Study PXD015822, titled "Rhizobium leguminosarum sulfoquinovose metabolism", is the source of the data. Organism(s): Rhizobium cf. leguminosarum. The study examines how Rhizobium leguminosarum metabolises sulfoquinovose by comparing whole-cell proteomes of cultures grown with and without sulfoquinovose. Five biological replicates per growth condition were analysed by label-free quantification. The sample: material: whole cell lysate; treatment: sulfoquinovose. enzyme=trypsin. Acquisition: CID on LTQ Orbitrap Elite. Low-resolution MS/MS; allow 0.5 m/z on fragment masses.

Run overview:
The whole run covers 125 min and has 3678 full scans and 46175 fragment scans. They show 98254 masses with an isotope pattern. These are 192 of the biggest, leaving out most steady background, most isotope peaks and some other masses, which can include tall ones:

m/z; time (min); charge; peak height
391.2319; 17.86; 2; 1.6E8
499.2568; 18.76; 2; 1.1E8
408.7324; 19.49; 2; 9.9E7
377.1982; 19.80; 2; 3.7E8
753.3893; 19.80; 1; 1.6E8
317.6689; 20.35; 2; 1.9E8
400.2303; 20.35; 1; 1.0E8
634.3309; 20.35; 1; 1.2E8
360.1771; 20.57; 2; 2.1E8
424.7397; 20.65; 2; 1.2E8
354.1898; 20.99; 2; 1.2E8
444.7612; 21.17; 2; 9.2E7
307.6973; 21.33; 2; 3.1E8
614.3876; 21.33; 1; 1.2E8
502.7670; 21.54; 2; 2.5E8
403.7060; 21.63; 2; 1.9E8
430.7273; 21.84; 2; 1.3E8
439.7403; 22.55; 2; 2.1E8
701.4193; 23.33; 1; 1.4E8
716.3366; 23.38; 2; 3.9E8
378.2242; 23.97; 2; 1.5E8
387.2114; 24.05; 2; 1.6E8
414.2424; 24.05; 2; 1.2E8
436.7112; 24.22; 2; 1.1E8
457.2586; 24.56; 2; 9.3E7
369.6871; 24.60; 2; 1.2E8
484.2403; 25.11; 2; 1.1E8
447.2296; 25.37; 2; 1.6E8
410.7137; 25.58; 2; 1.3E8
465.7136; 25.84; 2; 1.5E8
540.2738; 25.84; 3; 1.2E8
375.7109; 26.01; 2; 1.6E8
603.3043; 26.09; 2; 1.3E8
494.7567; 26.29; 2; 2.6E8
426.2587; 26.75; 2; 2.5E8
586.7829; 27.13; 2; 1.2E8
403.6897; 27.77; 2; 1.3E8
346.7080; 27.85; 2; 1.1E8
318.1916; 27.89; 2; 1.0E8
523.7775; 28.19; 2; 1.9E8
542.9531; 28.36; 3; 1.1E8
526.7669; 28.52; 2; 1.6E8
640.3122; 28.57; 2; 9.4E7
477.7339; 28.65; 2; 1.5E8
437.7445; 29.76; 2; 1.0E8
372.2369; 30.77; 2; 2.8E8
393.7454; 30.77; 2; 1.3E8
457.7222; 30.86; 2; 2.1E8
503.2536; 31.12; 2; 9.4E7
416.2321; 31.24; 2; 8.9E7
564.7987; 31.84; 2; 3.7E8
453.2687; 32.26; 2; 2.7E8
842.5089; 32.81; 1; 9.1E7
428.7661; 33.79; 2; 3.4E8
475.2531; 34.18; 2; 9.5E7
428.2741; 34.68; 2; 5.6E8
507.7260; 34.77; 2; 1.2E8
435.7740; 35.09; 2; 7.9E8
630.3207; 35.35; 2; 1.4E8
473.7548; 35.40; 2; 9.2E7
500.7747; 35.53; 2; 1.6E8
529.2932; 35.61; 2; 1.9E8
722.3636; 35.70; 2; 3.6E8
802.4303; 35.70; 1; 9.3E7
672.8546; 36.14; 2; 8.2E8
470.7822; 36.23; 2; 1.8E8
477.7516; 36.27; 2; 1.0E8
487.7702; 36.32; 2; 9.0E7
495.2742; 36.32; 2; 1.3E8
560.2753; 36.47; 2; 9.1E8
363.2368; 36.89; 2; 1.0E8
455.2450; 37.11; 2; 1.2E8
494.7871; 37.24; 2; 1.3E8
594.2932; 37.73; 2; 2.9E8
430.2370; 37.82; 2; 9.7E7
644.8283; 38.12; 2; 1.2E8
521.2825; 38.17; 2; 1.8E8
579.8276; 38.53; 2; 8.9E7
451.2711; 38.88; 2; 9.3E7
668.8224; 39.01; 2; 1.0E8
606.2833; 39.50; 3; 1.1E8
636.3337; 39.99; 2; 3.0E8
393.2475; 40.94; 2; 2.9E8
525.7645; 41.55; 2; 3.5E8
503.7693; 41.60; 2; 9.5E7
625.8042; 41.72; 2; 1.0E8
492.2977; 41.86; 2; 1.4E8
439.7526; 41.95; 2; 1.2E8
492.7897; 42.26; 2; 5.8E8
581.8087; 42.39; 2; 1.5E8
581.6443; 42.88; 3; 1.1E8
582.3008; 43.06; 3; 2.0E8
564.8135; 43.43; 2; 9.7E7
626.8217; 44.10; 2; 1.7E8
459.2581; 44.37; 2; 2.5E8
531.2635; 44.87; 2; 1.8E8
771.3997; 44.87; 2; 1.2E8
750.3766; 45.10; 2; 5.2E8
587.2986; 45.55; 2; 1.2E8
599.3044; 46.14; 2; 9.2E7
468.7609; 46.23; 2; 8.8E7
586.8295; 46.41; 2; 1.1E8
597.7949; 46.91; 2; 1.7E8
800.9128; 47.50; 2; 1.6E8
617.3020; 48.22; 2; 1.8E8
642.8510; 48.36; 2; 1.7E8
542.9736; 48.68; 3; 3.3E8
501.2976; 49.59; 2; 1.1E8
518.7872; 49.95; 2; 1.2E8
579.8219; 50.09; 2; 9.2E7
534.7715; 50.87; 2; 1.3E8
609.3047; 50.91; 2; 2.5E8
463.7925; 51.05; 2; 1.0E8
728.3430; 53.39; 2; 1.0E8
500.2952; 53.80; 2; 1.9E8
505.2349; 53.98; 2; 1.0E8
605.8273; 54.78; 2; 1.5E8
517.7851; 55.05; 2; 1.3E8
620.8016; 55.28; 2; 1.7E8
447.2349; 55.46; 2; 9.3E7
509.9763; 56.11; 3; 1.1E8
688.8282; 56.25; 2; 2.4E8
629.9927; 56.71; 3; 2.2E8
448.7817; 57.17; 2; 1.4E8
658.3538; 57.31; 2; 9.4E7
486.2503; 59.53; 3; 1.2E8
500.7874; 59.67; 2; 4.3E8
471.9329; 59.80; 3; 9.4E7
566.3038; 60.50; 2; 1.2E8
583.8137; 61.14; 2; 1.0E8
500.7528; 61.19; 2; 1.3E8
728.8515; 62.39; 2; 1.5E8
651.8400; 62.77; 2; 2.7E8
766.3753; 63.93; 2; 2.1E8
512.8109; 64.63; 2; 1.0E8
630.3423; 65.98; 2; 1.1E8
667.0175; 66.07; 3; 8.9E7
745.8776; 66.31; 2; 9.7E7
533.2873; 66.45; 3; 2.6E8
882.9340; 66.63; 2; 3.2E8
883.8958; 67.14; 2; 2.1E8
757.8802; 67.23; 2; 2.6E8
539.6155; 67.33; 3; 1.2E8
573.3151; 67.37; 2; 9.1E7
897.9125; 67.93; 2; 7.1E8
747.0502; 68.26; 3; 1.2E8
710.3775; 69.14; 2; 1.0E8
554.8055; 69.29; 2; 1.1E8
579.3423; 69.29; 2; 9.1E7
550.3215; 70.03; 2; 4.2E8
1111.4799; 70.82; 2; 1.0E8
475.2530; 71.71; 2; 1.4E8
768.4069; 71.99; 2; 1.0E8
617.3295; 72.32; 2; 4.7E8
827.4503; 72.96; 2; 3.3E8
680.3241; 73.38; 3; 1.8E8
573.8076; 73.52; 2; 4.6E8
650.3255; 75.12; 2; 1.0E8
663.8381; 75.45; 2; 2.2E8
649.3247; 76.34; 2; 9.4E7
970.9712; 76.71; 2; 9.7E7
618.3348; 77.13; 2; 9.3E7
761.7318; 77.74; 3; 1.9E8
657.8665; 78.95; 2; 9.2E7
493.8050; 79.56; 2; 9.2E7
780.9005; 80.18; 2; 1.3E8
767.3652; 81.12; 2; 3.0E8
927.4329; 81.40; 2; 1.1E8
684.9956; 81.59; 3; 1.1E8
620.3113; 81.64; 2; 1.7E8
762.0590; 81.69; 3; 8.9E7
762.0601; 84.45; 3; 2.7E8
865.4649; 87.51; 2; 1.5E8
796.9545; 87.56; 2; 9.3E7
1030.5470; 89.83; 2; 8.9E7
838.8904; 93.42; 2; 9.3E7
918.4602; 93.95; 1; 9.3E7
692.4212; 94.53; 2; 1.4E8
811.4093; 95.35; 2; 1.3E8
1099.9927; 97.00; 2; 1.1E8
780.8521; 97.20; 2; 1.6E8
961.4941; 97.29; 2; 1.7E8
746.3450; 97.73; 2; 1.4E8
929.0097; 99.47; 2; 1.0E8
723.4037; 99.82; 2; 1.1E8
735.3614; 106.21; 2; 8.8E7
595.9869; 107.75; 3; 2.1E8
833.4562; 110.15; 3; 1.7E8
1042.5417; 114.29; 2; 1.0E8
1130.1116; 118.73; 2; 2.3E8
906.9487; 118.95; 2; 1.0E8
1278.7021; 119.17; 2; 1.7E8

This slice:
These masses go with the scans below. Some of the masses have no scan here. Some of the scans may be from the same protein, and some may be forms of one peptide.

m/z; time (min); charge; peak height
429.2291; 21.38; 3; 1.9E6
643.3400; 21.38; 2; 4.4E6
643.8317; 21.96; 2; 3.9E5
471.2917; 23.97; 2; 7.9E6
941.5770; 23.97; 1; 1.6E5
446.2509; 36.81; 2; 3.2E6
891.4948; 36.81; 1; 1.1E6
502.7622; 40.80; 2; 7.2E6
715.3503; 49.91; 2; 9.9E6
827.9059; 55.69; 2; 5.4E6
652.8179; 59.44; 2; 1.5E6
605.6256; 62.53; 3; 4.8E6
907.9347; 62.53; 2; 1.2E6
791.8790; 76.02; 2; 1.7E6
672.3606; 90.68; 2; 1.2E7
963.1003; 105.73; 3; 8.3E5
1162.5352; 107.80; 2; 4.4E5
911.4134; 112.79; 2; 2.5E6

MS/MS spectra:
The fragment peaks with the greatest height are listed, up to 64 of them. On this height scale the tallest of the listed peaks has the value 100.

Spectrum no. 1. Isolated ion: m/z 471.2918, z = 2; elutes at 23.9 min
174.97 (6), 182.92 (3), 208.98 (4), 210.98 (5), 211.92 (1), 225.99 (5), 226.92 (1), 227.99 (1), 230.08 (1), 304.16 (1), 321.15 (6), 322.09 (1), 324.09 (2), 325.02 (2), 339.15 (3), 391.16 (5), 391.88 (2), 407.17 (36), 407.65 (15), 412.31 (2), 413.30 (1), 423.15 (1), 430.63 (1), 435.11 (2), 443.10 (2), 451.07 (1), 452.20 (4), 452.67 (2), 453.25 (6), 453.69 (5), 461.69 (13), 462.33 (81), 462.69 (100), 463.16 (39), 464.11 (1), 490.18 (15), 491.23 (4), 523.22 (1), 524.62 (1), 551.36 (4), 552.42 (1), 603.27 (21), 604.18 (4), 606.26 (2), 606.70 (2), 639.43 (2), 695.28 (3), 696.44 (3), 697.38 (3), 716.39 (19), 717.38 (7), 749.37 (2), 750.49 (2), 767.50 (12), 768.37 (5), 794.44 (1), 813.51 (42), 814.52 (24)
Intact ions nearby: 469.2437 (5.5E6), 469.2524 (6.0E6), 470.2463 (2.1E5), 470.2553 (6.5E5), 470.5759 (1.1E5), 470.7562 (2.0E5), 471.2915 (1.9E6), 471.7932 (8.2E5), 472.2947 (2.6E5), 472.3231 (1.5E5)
First choice: KPLLVTDR
Match confidence: 0.99
From: Alcohol dehydrogenase 2 (A4U53_14870, A0A179BWW1, Rhizobium leguminosarum)
Fragment assignments: [(174.97, "y1+"), (208.98, "b2-NH3+"), (225.99, "b2+"), (321.15, "b3-H2O+"), (339.15, "b3+"), (391.16, "y3+"), (407.17, "y7++"), (452.20, "b4+"), (462.69, "prec-H2O++"), (490.18, "y4+"), (491.23, "y4+ isotope"), (551.36, "b5+"), (552.42, "b5+ isotope"), (603.27, "y5+"), (604.18, "y5+ isotope"), (716.39, "y6+"), (717.38, "y6+ isotope"), (749.37, "b7-H2O+"), (750.49, "b7-NH3+"), (767.50, "b7+"), (768.37, "b7+ isotope"), (813.51, "y7+"), (814.52, "y7+ isotope")]

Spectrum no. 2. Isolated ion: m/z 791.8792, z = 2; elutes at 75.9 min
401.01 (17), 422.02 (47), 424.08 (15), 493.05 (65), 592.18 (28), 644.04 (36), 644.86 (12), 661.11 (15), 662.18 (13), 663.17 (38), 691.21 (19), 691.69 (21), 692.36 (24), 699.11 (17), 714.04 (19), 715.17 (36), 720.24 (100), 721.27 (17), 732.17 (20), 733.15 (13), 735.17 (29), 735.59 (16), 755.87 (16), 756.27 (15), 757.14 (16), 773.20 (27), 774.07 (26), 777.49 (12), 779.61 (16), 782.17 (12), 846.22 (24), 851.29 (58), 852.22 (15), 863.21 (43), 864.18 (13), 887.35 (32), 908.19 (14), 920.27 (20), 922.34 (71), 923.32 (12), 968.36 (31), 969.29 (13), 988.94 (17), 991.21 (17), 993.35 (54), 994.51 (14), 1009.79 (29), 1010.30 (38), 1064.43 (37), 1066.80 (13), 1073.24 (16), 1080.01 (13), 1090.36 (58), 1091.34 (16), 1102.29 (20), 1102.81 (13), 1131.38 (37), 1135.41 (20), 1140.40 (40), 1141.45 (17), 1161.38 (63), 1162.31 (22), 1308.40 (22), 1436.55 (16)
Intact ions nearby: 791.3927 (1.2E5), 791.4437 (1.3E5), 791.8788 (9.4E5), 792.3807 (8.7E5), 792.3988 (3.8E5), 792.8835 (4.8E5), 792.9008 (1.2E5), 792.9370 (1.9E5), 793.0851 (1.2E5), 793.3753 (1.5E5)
First choice: ANMMAAAAMGAVAFQK
Match confidence: 0.99
From: Alcohol dehydrogenase 2 (A4U53_14870, A0A179BWW1, Rhizobium leguminosarum)
Fragment assignments: [(422.02, "y3+"), (493.05, "y4+"), (592.18, "y5+"), (644.04, "b7-NH3+"), (644.86, "b7-NH3+ isotope"), (661.11, "b7+"), (663.17, "y6+"), (699.11, "y14++"), (715.17, "b8-NH3+"), (720.24, "y7+"), (721.27, "y7+ isotope"), (732.17, "b8+"), (756.27, "y15++"), (846.22, "b9-NH3+"), (851.29, "y8+"), (852.22, "y8+ isotope"), (863.21, "b9+"), (864.18, "b9+ isotope"), (920.27, "b10+"), (922.34, "y9+"), (923.32, "y9+ isotope"), (991.21, "b11+"), (993.35, "y10+"), (994.51, "y10+ isotope"), (1064.43, "y11+"), (1073.24, "b12-NH3+"), (1090.36, "b12+"), (1091.34, "b12+ isotope"), (1135.41, "y12+"), (1161.38, "b13+"), (1162.31, "b13+ isotope"), (1308.40, "b14+"), (1436.55, "b15+")]

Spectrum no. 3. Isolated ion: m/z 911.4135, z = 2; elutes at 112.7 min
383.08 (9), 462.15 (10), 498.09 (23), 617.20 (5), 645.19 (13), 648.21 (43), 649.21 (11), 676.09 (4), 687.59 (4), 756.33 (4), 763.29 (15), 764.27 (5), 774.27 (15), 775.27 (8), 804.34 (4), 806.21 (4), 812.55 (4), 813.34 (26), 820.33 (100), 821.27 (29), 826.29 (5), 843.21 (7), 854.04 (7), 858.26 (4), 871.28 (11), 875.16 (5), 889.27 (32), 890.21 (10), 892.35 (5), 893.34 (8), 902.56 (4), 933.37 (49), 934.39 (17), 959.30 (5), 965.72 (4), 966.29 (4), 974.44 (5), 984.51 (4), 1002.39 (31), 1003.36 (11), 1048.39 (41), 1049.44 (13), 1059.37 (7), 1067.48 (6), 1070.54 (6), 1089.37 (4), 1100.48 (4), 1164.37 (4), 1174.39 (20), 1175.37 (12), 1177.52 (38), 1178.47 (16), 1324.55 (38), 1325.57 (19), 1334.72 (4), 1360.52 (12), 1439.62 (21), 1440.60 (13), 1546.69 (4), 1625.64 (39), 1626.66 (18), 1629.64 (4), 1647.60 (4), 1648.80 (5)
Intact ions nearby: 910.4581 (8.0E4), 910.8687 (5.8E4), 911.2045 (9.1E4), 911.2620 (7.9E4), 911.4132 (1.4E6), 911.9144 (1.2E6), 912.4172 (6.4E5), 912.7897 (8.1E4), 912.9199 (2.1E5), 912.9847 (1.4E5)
First choice: PVWDFEDIGDWWTR
Match confidence: 0.99
From: Alcohol dehydrogenase 2 (A4U53_14870, A0A179BWW1, Rhizobium leguminosarum)
Fragment assignments: [(383.08, "b3+"), (462.15, "y3+"), (498.09, "b4+"), (617.20, "a5+"), (645.19, "b5+"), (648.21, "y4+"), (649.21, "y4+ isotope"), (756.33, "b6-H2O+"), (763.29, "y5+"), (764.27, "y5+ isotope"), (774.27, "b6+"), (775.27, "b6+ isotope"), (804.34, "y12-H2O++"), (813.34, "y12++"), (820.33, "y6+"), (821.27, "y6+ isotope"), (871.28, "b7-H2O+"), (889.27, "b7+"), (890.21, "b7+ isotope"), (902.56, "prec-H2O++"), (933.37, "y7+"), (934.39, "y7+ isotope"), (974.44, "a8+"), (984.51, "b8-H2O+"), (1002.39, "b8+"), (1003.36, "b8+ isotope"), (1048.39, "y8+"), (1049.44, "y8+ isotope"), (1059.37, "b9+"), (1174.39, "b10+"), (1175.37, "b10+ isotope"), (1177.52, "y9+"), (1178.47, "y9+ isotope"), (1324.55, "y10+"), (1325.57, "y10+ isotope"), (1360.52, "b11+"), (1439.62, "y11+"), (1440.60, "y11+ isotope"), (1546.69, "b12+"), (1625.64, "y12+"), (1626.66, "y12+ isotope"), (1629.64, "b13-H2O+"), (1647.60, "b13+")]

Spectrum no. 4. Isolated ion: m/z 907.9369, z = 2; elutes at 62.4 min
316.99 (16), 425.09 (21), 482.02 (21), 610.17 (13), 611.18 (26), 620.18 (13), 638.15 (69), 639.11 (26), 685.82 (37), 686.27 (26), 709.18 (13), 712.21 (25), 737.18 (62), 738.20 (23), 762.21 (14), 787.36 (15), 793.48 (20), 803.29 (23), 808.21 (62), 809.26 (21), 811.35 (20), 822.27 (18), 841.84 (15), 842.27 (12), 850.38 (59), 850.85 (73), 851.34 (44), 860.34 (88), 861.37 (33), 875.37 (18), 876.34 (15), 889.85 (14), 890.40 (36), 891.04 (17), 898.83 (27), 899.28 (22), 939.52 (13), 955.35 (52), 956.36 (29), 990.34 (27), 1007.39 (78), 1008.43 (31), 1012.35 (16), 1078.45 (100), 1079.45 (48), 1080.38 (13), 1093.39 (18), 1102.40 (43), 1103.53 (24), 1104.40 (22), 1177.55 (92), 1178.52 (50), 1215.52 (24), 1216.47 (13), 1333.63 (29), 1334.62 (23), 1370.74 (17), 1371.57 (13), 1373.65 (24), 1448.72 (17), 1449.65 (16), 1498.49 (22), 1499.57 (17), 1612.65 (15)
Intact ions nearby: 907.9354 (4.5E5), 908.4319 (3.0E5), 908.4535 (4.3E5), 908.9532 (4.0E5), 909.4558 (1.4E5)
First choice: DGGHDGVVAFGGGSGLDLGK
Match confidence: 0.99
From: Alcohol dehydrogenase 2 (A4U53_14870, A0A179BWW1, Rhizobium leguminosarum)
Fragment assignments: [(316.99, "y3+"), (482.02, "b5+"), (610.17, "a7+"), (620.18, "b7-H2O+"), (638.15, "b7+"), (639.11, "b7+ isotope"), (709.18, "a8+"), (737.18, "b8+"), (738.20, "b8+ isotope"), (793.48, "y17++"), (803.29, "y9+"), (808.21, "b9+"), (809.26, "b9+ isotope"), (850.85, "y19++"), (860.34, "y10+"), (861.37, "y10+ isotope"), (898.83, "prec-H2O++"), (955.35, "b10+"), (956.36, "b10+ isotope"), (1007.39, "y11+"), (1008.43, "y11+ isotope"), (1012.35, "b11+"), (1078.45, "y12+"), (1079.45, "y12+ isotope"), (1177.55, "y13+"), (1178.52, "y13+ isotope"), (1333.63, "y15+"), (1334.62, "y15+ isotope"), (1448.72, "y16+"), (1449.65, "y16+ isotope"), (1498.49, "b17+"), (1499.57, "b17+ isotope")]

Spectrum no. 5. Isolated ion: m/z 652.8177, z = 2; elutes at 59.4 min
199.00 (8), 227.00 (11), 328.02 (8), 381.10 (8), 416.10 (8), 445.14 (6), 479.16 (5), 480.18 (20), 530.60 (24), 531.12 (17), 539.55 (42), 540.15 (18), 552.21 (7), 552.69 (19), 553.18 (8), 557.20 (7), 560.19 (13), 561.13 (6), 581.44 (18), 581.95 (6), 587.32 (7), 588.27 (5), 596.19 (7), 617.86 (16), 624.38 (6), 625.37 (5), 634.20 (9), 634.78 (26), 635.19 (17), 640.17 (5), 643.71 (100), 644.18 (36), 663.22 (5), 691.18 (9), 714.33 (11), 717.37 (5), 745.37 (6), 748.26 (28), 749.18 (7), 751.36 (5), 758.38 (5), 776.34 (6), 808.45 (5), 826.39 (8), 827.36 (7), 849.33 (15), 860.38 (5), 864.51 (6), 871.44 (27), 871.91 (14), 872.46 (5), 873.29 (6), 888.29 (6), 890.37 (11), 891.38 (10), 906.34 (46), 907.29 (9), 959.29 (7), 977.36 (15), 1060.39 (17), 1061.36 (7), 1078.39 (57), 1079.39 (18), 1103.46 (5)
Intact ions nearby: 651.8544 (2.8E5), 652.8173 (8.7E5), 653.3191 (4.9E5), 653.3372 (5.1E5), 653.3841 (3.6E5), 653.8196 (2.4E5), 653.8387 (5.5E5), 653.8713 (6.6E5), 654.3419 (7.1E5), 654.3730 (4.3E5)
First choice: IITAGTGMDAFAH
Match confidence: 0.99
From: Alcohol dehydrogenase 2 (A4U53_14870, A0A179BWW1, Rhizobium leguminosarum)
Fragment assignments: [(227.00, "y2+ or b2+"), (445.14, "y4+"), (480.18, "y10-H2O++"), (539.55, "y11++"), (557.20, "b6+"), (560.19, "y5+"), (561.13, "y5+ isotope"), (643.71, "prec-H2O++"), (691.18, "y6+"), (717.37, "a8+"), (745.37, "b8+"), (748.26, "y7+"), (749.18, "y7+ isotope"), (849.33, "y8+"), (860.38, "b9+"), (888.29, "y9-H2O+"), (906.34, "y9+"), (907.29, "y9+ isotope"), (959.29, "y10-H2O+"), (977.36, "y10+"), (1060.39, "y11-H2O+ or b11-H2O+"), (1078.39, "y11+"), (1079.39, "y11+ isotope")]

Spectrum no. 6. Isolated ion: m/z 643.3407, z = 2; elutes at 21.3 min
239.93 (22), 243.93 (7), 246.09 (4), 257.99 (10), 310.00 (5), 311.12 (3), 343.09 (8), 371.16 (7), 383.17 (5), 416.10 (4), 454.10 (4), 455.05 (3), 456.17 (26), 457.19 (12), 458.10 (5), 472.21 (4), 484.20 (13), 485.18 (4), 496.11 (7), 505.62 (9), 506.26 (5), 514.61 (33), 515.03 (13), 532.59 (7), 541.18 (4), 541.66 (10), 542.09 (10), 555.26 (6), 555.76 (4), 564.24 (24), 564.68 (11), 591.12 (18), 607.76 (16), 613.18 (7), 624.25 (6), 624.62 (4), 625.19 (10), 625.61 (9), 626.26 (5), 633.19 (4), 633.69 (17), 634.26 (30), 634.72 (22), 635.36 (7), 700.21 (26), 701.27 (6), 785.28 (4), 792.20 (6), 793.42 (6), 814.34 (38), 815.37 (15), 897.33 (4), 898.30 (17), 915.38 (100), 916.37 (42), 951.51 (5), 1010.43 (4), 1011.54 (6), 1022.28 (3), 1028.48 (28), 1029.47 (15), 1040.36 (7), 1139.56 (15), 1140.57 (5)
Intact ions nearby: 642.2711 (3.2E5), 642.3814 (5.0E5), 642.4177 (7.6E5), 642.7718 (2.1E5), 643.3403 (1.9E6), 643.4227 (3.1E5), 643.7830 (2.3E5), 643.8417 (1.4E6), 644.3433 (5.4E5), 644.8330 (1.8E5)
First choice: ASVITNSETHVK
Match confidence: 0.99
From: Alcohol dehydrogenase 2 (A4U53_14870, A0A179BWW1, Rhizobium leguminosarum)
Fragment assignments: [(239.93, "b3-H2O+"), (246.09, "y2+"), (257.99, "b3+"), (343.09, "a4+"), (371.16, "b4+"), (383.17, "y3+"), (472.21, "b5+"), (484.20, "y4+"), (485.18, "y4+ isotope"), (514.61, "y9++"), (564.24, "y10++"), (607.76, "y11++"), (613.18, "y5+"), (634.26, "prec-H2O++"), (700.21, "y6+"), (701.27, "y6+ isotope"), (785.28, "b8-NH3+"), (814.34, "y7+"), (815.37, "y7+ isotope"), (897.33, "y8-H2O+"), (898.30, "y8-NH3+"), (915.38, "y8+"), (916.37, "y8+ isotope"), (1010.43, "y9-H2O+"), (1011.54, "y9-NH3+"), (1028.48, "y9+"), (1029.47, "y9+ isotope"), (1040.36, "b10+"), (1139.56, "b11+"), (1140.57, "b11+ isotope")]

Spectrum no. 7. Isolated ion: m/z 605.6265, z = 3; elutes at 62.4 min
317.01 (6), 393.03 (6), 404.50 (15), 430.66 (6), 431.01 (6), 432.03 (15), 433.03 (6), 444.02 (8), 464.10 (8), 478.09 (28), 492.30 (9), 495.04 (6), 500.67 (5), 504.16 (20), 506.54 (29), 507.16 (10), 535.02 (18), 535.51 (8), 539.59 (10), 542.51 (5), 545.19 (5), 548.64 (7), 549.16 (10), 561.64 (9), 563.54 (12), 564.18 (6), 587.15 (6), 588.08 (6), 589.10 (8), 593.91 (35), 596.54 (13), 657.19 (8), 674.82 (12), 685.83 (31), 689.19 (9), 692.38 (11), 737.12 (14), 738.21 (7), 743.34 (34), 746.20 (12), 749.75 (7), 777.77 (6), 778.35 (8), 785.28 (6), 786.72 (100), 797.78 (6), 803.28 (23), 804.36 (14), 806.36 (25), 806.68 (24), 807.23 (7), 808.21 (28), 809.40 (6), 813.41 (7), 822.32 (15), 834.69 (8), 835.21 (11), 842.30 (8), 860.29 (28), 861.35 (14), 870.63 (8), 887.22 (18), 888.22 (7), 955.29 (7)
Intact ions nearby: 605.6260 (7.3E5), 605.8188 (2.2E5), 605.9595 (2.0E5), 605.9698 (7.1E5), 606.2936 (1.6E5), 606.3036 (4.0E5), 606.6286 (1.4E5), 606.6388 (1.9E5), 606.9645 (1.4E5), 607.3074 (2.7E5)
Same neutral mass as scan 4, at another charge and at about the same time. The peaks in common include that scan's b8+, b9+, b10+, y3+, y9+ and y10+.
First choice: DGGHDGVVAFGGGSGLDLGK
Match confidence: 0.99
From: Alcohol dehydrogenase 2 (A4U53_14870, A0A179BWW1, Rhizobium leguminosarum)
Fragment assignments: [(317.01, "y3+"), (404.50, "b9++"), (430.66, "y10++"), (432.03, "y4+"), (433.03, "y4+ isotope"), (464.10, "b5-H2O+"), (478.09, "b10++"), (504.16, "y11++"), (506.54, "b11++"), (535.02, "b12++"), (539.59, "y12++"), (545.19, "y5+"), (563.54, "b13++"), (589.10, "y13++"), (689.19, "y7+"), (692.38, "b16++"), (737.12, "b8+"), (738.21, "b8+ isotope"), (746.20, "y8+"), (749.75, "b17++"), (785.28, "y9-H2O+"), (803.28, "y9+"), (804.36, "y9+ isotope"), (806.36, "b18++"), (808.21, "b9+"), (809.40, "b9+ isotope"), (822.32, "y18++"), (835.21, "b19++"), (860.29, "y10+"), (861.35, "y10+ isotope"), (955.29, "b10+")]

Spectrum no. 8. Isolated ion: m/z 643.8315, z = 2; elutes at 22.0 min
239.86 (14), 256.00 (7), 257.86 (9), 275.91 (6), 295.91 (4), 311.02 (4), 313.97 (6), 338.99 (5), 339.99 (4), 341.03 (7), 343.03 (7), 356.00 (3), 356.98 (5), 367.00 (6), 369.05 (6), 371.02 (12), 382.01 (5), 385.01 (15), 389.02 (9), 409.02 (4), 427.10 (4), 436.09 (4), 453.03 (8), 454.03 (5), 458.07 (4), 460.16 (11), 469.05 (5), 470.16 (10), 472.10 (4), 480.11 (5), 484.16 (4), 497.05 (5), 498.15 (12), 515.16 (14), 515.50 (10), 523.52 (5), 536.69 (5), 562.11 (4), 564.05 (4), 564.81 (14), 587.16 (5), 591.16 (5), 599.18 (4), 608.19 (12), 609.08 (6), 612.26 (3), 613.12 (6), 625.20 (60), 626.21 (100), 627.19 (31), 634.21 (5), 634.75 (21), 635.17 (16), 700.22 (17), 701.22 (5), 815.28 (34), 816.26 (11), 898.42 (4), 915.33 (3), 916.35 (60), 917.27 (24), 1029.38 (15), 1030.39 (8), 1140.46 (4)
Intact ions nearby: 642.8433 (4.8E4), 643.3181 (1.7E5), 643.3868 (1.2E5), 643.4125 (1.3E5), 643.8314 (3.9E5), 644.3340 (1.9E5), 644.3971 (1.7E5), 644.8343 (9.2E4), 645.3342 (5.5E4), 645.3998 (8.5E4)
Compared with scan 6, the neutral mass is about 0.98 Da heavier. Recurring here: scan 6's b4+, b5+, y4+, y5+, y6+ and y11++.
First choice: ASVITN[+0.9840]SETHVK
Match confidence: 0.99
From: Alcohol dehydrogenase 2 (A4U53_14870, A0A179BWW1, Rhizobium leguminosarum)
Fragment assignments: [(343.03, "a4+"), (371.02, "b4+"), (472.10, "b5+"), (484.16, "y4+"), (515.16, "y9++"), (564.81, "y10++"), (587.16, "b6+"), (608.19, "y11++"), (613.12, "y5+"), (634.75, "prec-H2O++"), (700.22, "y6+"), (701.22, "y6+ isotope"), (815.28, "y7+"), (816.26, "y7+ isotope"), (916.35, "y8+"), (917.27, "y8+ isotope"), (1029.38, "y9+"), (1030.39, "y9+ isotope"), (1140.46, "b11+")]

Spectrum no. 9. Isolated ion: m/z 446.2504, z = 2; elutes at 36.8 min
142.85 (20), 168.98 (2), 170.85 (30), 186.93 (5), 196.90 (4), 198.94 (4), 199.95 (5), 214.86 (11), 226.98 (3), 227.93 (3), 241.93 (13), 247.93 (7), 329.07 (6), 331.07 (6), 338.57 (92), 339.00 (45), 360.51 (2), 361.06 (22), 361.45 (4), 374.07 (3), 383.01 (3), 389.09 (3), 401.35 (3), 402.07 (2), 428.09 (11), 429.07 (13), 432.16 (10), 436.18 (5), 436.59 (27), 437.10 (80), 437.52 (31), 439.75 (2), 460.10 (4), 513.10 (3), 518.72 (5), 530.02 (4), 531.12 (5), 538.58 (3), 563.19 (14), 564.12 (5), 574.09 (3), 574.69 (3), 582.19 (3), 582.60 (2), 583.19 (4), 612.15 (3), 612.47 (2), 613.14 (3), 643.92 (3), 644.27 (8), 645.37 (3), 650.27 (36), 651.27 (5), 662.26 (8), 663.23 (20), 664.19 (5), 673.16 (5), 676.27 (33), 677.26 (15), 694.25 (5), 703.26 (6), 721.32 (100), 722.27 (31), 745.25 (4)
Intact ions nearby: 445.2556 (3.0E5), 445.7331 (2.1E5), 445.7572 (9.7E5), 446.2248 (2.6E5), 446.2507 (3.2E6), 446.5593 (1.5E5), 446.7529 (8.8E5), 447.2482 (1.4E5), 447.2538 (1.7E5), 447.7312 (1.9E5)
First choice: GLASMAITK
Match confidence: 0.99
From: Alcohol dehydrogenase 2 (A4U53_14870, A0A179BWW1, Rhizobium leguminosarum)
Fragment assignments: [(170.85, "b2+"), (241.93, "b3+"), (329.07, "b4+"), (361.06, "y3+ or y7++"), (432.16, "y4+"), (437.10, "prec-H2O++"), (460.10, "b5+"), (513.10, "b6-H2O+"), (531.12, "b6+"), (563.19, "y5+"), (564.12, "y5+ isotope"), (644.27, "b7+"), (645.37, "b7+ isotope"), (650.27, "y6+"), (651.27, "y6+ isotope"), (703.26, "y7-H2O+"), (721.32, "y7+"), (722.27, "y7+ isotope"), (745.25, "b8+")]

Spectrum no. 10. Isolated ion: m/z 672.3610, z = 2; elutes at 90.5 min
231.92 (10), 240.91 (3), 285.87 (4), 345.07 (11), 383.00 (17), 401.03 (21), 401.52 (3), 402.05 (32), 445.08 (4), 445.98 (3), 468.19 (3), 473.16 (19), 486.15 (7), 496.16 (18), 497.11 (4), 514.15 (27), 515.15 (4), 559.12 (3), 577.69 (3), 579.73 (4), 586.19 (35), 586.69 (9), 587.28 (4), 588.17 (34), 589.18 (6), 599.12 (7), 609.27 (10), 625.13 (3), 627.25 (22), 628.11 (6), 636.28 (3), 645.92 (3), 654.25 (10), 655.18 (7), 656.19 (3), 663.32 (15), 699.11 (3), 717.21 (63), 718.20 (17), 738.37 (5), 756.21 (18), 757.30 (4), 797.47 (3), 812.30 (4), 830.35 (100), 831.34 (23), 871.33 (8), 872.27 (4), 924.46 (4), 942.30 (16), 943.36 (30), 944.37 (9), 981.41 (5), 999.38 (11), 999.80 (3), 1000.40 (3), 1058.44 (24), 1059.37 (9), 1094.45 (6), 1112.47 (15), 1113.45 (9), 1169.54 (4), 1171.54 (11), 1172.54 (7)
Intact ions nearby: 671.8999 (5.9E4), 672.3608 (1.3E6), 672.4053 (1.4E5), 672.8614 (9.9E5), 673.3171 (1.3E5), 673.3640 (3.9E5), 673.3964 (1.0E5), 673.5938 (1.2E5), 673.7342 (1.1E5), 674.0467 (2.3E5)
First choice: TALDILEDAGLGR
Match confidence: 0.99
From: Alcohol dehydrogenase 2 (A4U53_14870, A0A179BWW1, Rhizobium leguminosarum)
Fragment assignments: [(231.92, "y2+"), (345.07, "y3+"), (383.00, "b4-H2O+"), (401.03, "b4+"), (402.05, "y4+"), (473.16, "y5+"), (486.15, "a5+"), (496.16, "b5-H2O+"), (514.15, "b5+"), (515.15, "b5+ isotope"), (586.19, "y11++"), (588.17, "y6+"), (589.18, "y6+ isotope"), (609.27, "b6-H2O+"), (627.25, "b6+"), (628.11, "b6+ isotope"), (663.32, "prec-H2O++"), (717.21, "y7+"), (718.20, "y7+ isotope"), (738.37, "b7-H2O+"), (756.21, "b7+"), (757.30, "b7+ isotope"), (812.30, "y8-H2O+"), (830.35, "y8+"), (831.34, "y8+ isotope"), (871.33, "b8+"), (872.27, "b8+ isotope"), (924.46, "b9-H2O+"), (942.30, "b9+"), (943.36, "y9+"), (944.37, "y9+ isotope"), (981.41, "b10-H2O+"), (999.38, "b10+"), (1058.44, "y10+"), (1059.37, "y10+ isotope"), (1094.45, "b11-H2O+"), (1112.47, "b11+"), (1113.45, "b11+ isotope"), (1169.54, "b12+"), (1171.54, "y11+"), (1172.54, "y11+ isotope")]

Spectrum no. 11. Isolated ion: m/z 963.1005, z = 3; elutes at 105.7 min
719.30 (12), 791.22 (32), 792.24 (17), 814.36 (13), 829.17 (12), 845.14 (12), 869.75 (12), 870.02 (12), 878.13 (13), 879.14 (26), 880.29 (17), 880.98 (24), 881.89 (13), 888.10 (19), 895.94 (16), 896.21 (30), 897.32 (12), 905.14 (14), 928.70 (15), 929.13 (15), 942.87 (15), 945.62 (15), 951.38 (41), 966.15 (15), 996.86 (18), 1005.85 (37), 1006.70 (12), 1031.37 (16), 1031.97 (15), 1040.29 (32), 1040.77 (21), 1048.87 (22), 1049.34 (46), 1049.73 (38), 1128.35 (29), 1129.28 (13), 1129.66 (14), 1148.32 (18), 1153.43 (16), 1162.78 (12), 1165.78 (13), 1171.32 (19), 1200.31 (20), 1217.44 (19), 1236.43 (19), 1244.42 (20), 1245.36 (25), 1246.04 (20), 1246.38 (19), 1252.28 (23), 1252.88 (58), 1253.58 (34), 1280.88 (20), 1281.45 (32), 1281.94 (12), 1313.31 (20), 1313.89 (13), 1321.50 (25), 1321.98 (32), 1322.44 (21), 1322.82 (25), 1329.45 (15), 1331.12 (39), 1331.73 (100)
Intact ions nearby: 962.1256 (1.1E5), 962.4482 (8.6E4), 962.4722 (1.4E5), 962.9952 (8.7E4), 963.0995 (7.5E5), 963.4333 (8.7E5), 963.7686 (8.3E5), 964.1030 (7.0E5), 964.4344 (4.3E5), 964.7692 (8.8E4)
First choice: IITAGTGMDAFAHC[+57.0215]LEAYSSPFYHPM
Match confidence: 0.99
From: Alcohol dehydrogenase 2 (A4U53_14870, A0A179BWW1, Rhizobium leguminosarum)
Fragment assignments: [(791.22, "y6+"), (792.24, "y6+ isotope"), (845.14, "b16++"), (870.02, "y14++"), (1005.85, "b19++"), (1049.34, "b20++"), (1128.35, "y9+"), (1129.28, "y9+ isotope"), (1171.32, "b22++"), (1245.36, "y22++"), (1252.88, "b23++"), (1280.88, "y23++"), (1331.12, "y24++")]

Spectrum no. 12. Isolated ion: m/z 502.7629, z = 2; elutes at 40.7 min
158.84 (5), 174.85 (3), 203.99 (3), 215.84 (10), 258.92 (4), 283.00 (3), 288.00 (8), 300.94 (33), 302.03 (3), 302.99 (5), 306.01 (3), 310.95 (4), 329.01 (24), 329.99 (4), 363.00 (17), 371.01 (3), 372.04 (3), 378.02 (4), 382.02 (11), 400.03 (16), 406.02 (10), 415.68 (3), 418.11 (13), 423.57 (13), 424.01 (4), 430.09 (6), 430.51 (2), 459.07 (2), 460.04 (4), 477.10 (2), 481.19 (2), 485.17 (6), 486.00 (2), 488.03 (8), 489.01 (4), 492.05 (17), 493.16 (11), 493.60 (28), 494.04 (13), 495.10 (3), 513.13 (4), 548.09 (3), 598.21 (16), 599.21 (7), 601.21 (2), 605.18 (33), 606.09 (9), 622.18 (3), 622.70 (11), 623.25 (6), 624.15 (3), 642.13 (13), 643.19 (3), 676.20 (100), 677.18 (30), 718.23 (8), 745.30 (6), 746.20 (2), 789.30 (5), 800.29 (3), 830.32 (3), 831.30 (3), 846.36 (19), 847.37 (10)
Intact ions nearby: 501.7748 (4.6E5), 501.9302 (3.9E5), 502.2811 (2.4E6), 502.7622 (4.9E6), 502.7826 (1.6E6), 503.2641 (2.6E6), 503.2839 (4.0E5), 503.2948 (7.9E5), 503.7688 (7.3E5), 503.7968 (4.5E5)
First choice: SAGIALEGMR
Match confidence: 0.99
From: Alcohol dehydrogenase 2 (A4U53_14870, A0A179BWW1, Rhizobium leguminosarum)
Fragment assignments: [(158.84, "b2+"), (215.84, "b3+"), (288.00, "y2-H2O+"), (300.94, "a4+"), (302.99, "y5++"), (306.01, "y2+"), (310.95, "b4-H2O+"), (329.01, "b4+"), (363.00, "y3+"), (382.02, "b5-H2O+"), (400.03, "b5+"), (423.57, "y8++"), (459.07, "y9++"), (485.17, "a6+"), (492.05, "y4+"), (493.60, "prec-H2O++"), (513.13, "b6+"), (605.18, "y5+"), (606.09, "y5+ isotope"), (642.13, "b7+"), (643.19, "b7+ isotope"), (676.20, "y6+"), (677.18, "y6+ isotope"), (789.30, "y7+"), (830.32, "b9+"), (846.36, "y8+"), (847.37, "y8+ isotope")]

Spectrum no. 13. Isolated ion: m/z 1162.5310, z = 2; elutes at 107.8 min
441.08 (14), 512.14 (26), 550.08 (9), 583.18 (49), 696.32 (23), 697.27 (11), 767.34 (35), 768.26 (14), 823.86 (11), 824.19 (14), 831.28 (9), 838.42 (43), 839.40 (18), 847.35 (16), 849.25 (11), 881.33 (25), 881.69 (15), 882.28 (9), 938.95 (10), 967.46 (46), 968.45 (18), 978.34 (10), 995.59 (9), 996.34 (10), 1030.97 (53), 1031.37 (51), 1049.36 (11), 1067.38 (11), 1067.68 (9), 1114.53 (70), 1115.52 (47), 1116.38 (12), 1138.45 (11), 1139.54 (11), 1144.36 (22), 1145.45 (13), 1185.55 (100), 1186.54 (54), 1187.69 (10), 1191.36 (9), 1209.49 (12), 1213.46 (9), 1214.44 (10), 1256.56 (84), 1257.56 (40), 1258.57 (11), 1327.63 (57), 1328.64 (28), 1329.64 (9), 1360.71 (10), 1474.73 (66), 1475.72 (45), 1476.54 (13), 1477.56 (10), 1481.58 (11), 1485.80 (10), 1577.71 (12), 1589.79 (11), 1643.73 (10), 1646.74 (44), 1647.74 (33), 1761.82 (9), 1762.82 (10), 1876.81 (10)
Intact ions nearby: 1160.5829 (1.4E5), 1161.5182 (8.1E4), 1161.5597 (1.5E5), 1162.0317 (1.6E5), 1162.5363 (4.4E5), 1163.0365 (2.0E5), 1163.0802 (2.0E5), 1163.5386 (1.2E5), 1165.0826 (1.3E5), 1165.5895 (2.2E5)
First choice: not identified

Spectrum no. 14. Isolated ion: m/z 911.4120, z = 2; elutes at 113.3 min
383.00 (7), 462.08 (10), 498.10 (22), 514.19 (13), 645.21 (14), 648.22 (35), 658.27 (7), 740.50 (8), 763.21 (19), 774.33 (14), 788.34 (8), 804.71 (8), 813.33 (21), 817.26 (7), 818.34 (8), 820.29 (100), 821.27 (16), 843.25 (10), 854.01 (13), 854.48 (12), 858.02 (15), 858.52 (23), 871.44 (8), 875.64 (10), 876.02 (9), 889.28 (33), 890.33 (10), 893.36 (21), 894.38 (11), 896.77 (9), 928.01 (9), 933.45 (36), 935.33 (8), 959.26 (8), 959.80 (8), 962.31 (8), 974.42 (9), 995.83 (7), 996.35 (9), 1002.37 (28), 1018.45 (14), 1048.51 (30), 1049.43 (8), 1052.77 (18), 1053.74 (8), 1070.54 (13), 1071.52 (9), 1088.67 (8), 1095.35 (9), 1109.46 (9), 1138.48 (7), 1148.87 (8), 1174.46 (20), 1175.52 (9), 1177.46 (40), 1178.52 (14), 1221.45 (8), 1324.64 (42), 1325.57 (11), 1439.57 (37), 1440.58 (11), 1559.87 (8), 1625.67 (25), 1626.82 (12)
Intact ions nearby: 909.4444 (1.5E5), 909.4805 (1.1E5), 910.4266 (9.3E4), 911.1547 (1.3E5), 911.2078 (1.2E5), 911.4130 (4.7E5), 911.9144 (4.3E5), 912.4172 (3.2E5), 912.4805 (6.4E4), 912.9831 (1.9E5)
The same precursor as scan 3. The peaks in common include that scan's y6+, y7+, y8+, y9+, y10+, y11+, y12+ and y12++.
First choice: PVWDFEDIGDWWTR
Match confidence: 0.99
From: Alcohol dehydrogenase 2 (A4U53_14870, A0A179BWW1, Rhizobium leguminosarum)
Fragment assignments: [(383.00, "b3+"), (462.08, "y3+"), (498.10, "b4+"), (645.21, "b5+"), (648.22, "y4+"), (763.21, "y5+"), (774.33, "b6+"), (813.33, "y12++"), (820.29, "y6+"), (821.27, "y6+ isotope"), (854.01, "y13-H2O++"), (889.28, "b7+"), (890.33, "b7+ isotope"), (933.45, "y7+"), (974.42, "a8+"), (1002.37, "b8+"), (1048.51, "y8+"), (1049.43, "y8+ isotope"), (1174.46, "b10+"), (1175.52, "b10+ isotope"), (1177.46, "y9+"), (1178.52, "y9+ isotope"), (1324.64, "y10+"), (1325.57, "y10+ isotope"), (1439.57, "y11+"), (1440.58, "y11+ isotope"), (1625.67, "y12+"), (1626.82, "y12+ isotope")]

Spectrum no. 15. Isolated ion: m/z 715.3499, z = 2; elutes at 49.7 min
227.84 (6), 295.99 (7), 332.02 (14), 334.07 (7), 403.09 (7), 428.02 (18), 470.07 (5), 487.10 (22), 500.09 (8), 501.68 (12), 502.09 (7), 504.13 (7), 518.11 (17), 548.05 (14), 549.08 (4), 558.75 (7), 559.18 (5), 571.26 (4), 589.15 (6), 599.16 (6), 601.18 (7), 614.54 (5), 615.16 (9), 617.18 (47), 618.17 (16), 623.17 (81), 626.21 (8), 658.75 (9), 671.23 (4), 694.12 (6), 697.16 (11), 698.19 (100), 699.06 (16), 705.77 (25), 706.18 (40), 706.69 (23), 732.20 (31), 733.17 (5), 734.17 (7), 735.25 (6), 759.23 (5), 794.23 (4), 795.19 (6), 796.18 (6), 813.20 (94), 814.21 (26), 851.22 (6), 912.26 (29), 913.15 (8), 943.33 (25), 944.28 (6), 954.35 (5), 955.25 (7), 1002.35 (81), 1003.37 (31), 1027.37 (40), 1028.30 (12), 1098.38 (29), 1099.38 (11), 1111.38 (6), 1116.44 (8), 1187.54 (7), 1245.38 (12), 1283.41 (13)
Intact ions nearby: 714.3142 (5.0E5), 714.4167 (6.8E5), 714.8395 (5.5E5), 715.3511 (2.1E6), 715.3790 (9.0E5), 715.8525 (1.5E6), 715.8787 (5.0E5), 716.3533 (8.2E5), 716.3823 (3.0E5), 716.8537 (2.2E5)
First choice: AIFADVDPNPNEK
Match confidence: 0.99
From: Alcohol dehydrogenase 2 (A4U53_14870, A0A179BWW1, Rhizobium leguminosarum)
Fragment assignments: [(332.02, "b3+"), (403.09, "b4+"), (470.07, "y4-NH3+"), (487.10, "y4+"), (500.09, "b5-H2O+"), (518.11, "b5+"), (589.15, "a6+"), (599.16, "b6-H2O+"), (601.18, "y5+"), (617.18, "b6+"), (618.17, "b6+ isotope"), (623.17, "y11++"), (698.19, "y6+"), (699.06, "y6+ isotope"), (706.18, "prec-H2O++"), (732.20, "b7+"), (733.17, "b7+ isotope"), (795.19, "y7-H2O+"), (796.18, "y7-NH3+"), (813.20, "y7+"), (814.21, "y7+ isotope"), (912.26, "y8+"), (913.15, "y8+ isotope"), (943.33, "b9+"), (944.28, "b9+ isotope"), (1027.37, "y9+"), (1028.30, "y9+ isotope"), (1098.38, "y10+"), (1099.38, "y10+ isotope"), (1245.38, "y11+"), (1283.41, "b12+")]

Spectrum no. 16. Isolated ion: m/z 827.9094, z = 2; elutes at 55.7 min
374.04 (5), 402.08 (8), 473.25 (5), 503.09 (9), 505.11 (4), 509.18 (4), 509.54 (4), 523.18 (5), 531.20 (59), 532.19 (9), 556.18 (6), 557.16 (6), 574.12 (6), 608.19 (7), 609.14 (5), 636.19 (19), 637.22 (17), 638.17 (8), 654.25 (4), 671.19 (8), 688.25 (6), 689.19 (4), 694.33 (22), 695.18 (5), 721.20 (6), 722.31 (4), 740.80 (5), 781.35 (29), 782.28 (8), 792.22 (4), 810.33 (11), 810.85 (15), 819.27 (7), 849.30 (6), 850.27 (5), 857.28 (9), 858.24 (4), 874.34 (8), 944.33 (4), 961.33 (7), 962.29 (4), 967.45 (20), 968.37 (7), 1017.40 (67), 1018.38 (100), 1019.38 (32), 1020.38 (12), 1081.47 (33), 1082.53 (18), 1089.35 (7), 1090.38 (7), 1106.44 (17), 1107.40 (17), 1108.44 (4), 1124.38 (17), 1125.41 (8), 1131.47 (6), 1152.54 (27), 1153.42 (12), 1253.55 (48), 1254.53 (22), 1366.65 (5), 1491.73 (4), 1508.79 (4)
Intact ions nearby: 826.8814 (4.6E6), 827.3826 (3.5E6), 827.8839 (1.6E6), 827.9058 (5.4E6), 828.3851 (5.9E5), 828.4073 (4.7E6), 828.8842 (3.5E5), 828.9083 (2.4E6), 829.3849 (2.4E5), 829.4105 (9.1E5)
First choice: SSNITANWSYPTSVK
Match confidence: 0.99
From: Alcohol dehydrogenase 2 (A4U53_14870, A0A179BWW1, Rhizobium leguminosarum)
Fragment assignments: [(402.08, "b4+"), (503.09, "b5+"), (531.20, "y5+"), (532.19, "y5+ isotope"), (556.18, "b6-H2O+"), (574.12, "b6+"), (671.19, "b7-NH3+"), (688.25, "b7+"), (694.33, "y6+"), (695.18, "y6+ isotope"), (740.80, "y13++"), (781.35, "y7+"), (782.28, "y7+ isotope"), (857.28, "b8-NH3+"), (858.24, "b8-NH3+ isotope"), (874.34, "b8+"), (944.33, "b9-NH3+"), (961.33, "b9+"), (962.29, "b9+ isotope"), (967.45, "y8+"), (968.37, "y8+ isotope"), (1081.47, "y9+"), (1082.53, "y9+ isotope"), (1106.44, "b10-H2O+"), (1107.40, "b10-NH3+"), (1108.44, "b10-NH3+ isotope"), (1124.38, "b10+"), (1125.41, "b10+ isotope"), (1152.54, "y10+"), (1153.42, "y10+ isotope"), (1253.55, "y11+"), (1254.53, "y11+ isotope"), (1366.65, "y12+"), (1491.73, "b14-NH3+"), (1508.79, "b14+")]

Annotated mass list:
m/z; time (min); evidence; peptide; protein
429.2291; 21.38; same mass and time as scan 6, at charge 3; ASVITNSETHVK; Alcohol dehydrogenase 2 (A0A179BWW1)
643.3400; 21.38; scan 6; ASVITNSETHVK; Alcohol dehydrogenase 2 (A0A179BWW1)
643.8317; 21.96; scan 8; ASVITN[+0.9840]SETHVK; Alcohol dehydrogenase 2 (A0A179BWW1)
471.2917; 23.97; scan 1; KPLLVTDR; Alcohol dehydrogenase 2 (A0A179BWW1)
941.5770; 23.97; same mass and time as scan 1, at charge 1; KPLLVTDR; Alcohol dehydrogenase 2 (A0A179BWW1)
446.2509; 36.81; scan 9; GLASMAITK; Alcohol dehydrogenase 2 (A0A179BWW1)
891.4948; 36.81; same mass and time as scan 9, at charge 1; GLASMAITK; Alcohol dehydrogenase 2 (A0A179BWW1)
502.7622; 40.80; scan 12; SAGIALEGMR; Alcohol dehydrogenase 2 (A0A179BWW1)
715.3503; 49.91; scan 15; AIFADVDPNPNEK; Alcohol dehydrogenase 2 (A0A179BWW1)
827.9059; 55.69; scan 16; SSNITANWSYPTSVK; Alcohol dehydrogenase 2 (A0A179BWW1)
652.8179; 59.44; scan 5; IITAGTGMDAFAH; Alcohol dehydrogenase 2 (A0A179BWW1)
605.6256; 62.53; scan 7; DGGHDGVVAFGGGSGLDLGK; Alcohol dehydrogenase 2 (A0A179BWW1)
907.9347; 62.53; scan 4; DGGHDGVVAFGGGSGLDLGK; Alcohol dehydrogenase 2 (A0A179BWW1)
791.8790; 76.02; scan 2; ANMMAAAAMGAVAFQK; Alcohol dehydrogenase 2 (A0A179BWW1)
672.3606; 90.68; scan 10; TALDILEDAGLGR; Alcohol dehydrogenase 2 (A0A179BWW1)
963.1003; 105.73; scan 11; IITAGTGMDAFAHC[+57.0215]LEAYSSPFYHPM; Alcohol dehydrogenase 2 (A0A179BWW1)
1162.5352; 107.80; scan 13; no label; -
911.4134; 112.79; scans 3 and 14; PVWDFEDIGDWWTR; Alcohol dehydrogenase 2 (A0A179BWW1)

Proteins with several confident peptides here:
- Scans 1, 2, 3, 4, 5, 6, 7, 8, 9, 10, 11, 12, 14, 15 and 16: 12 peptides of Alcohol dehydrogenase 2 (A4U53_14870, A0A179BWW1, Rhizobium leguminosarum). These scans cover residues 2-16, 36-78, 89-108, 119-132, 157-168, 194-229 and 249-264 of its 383 residues.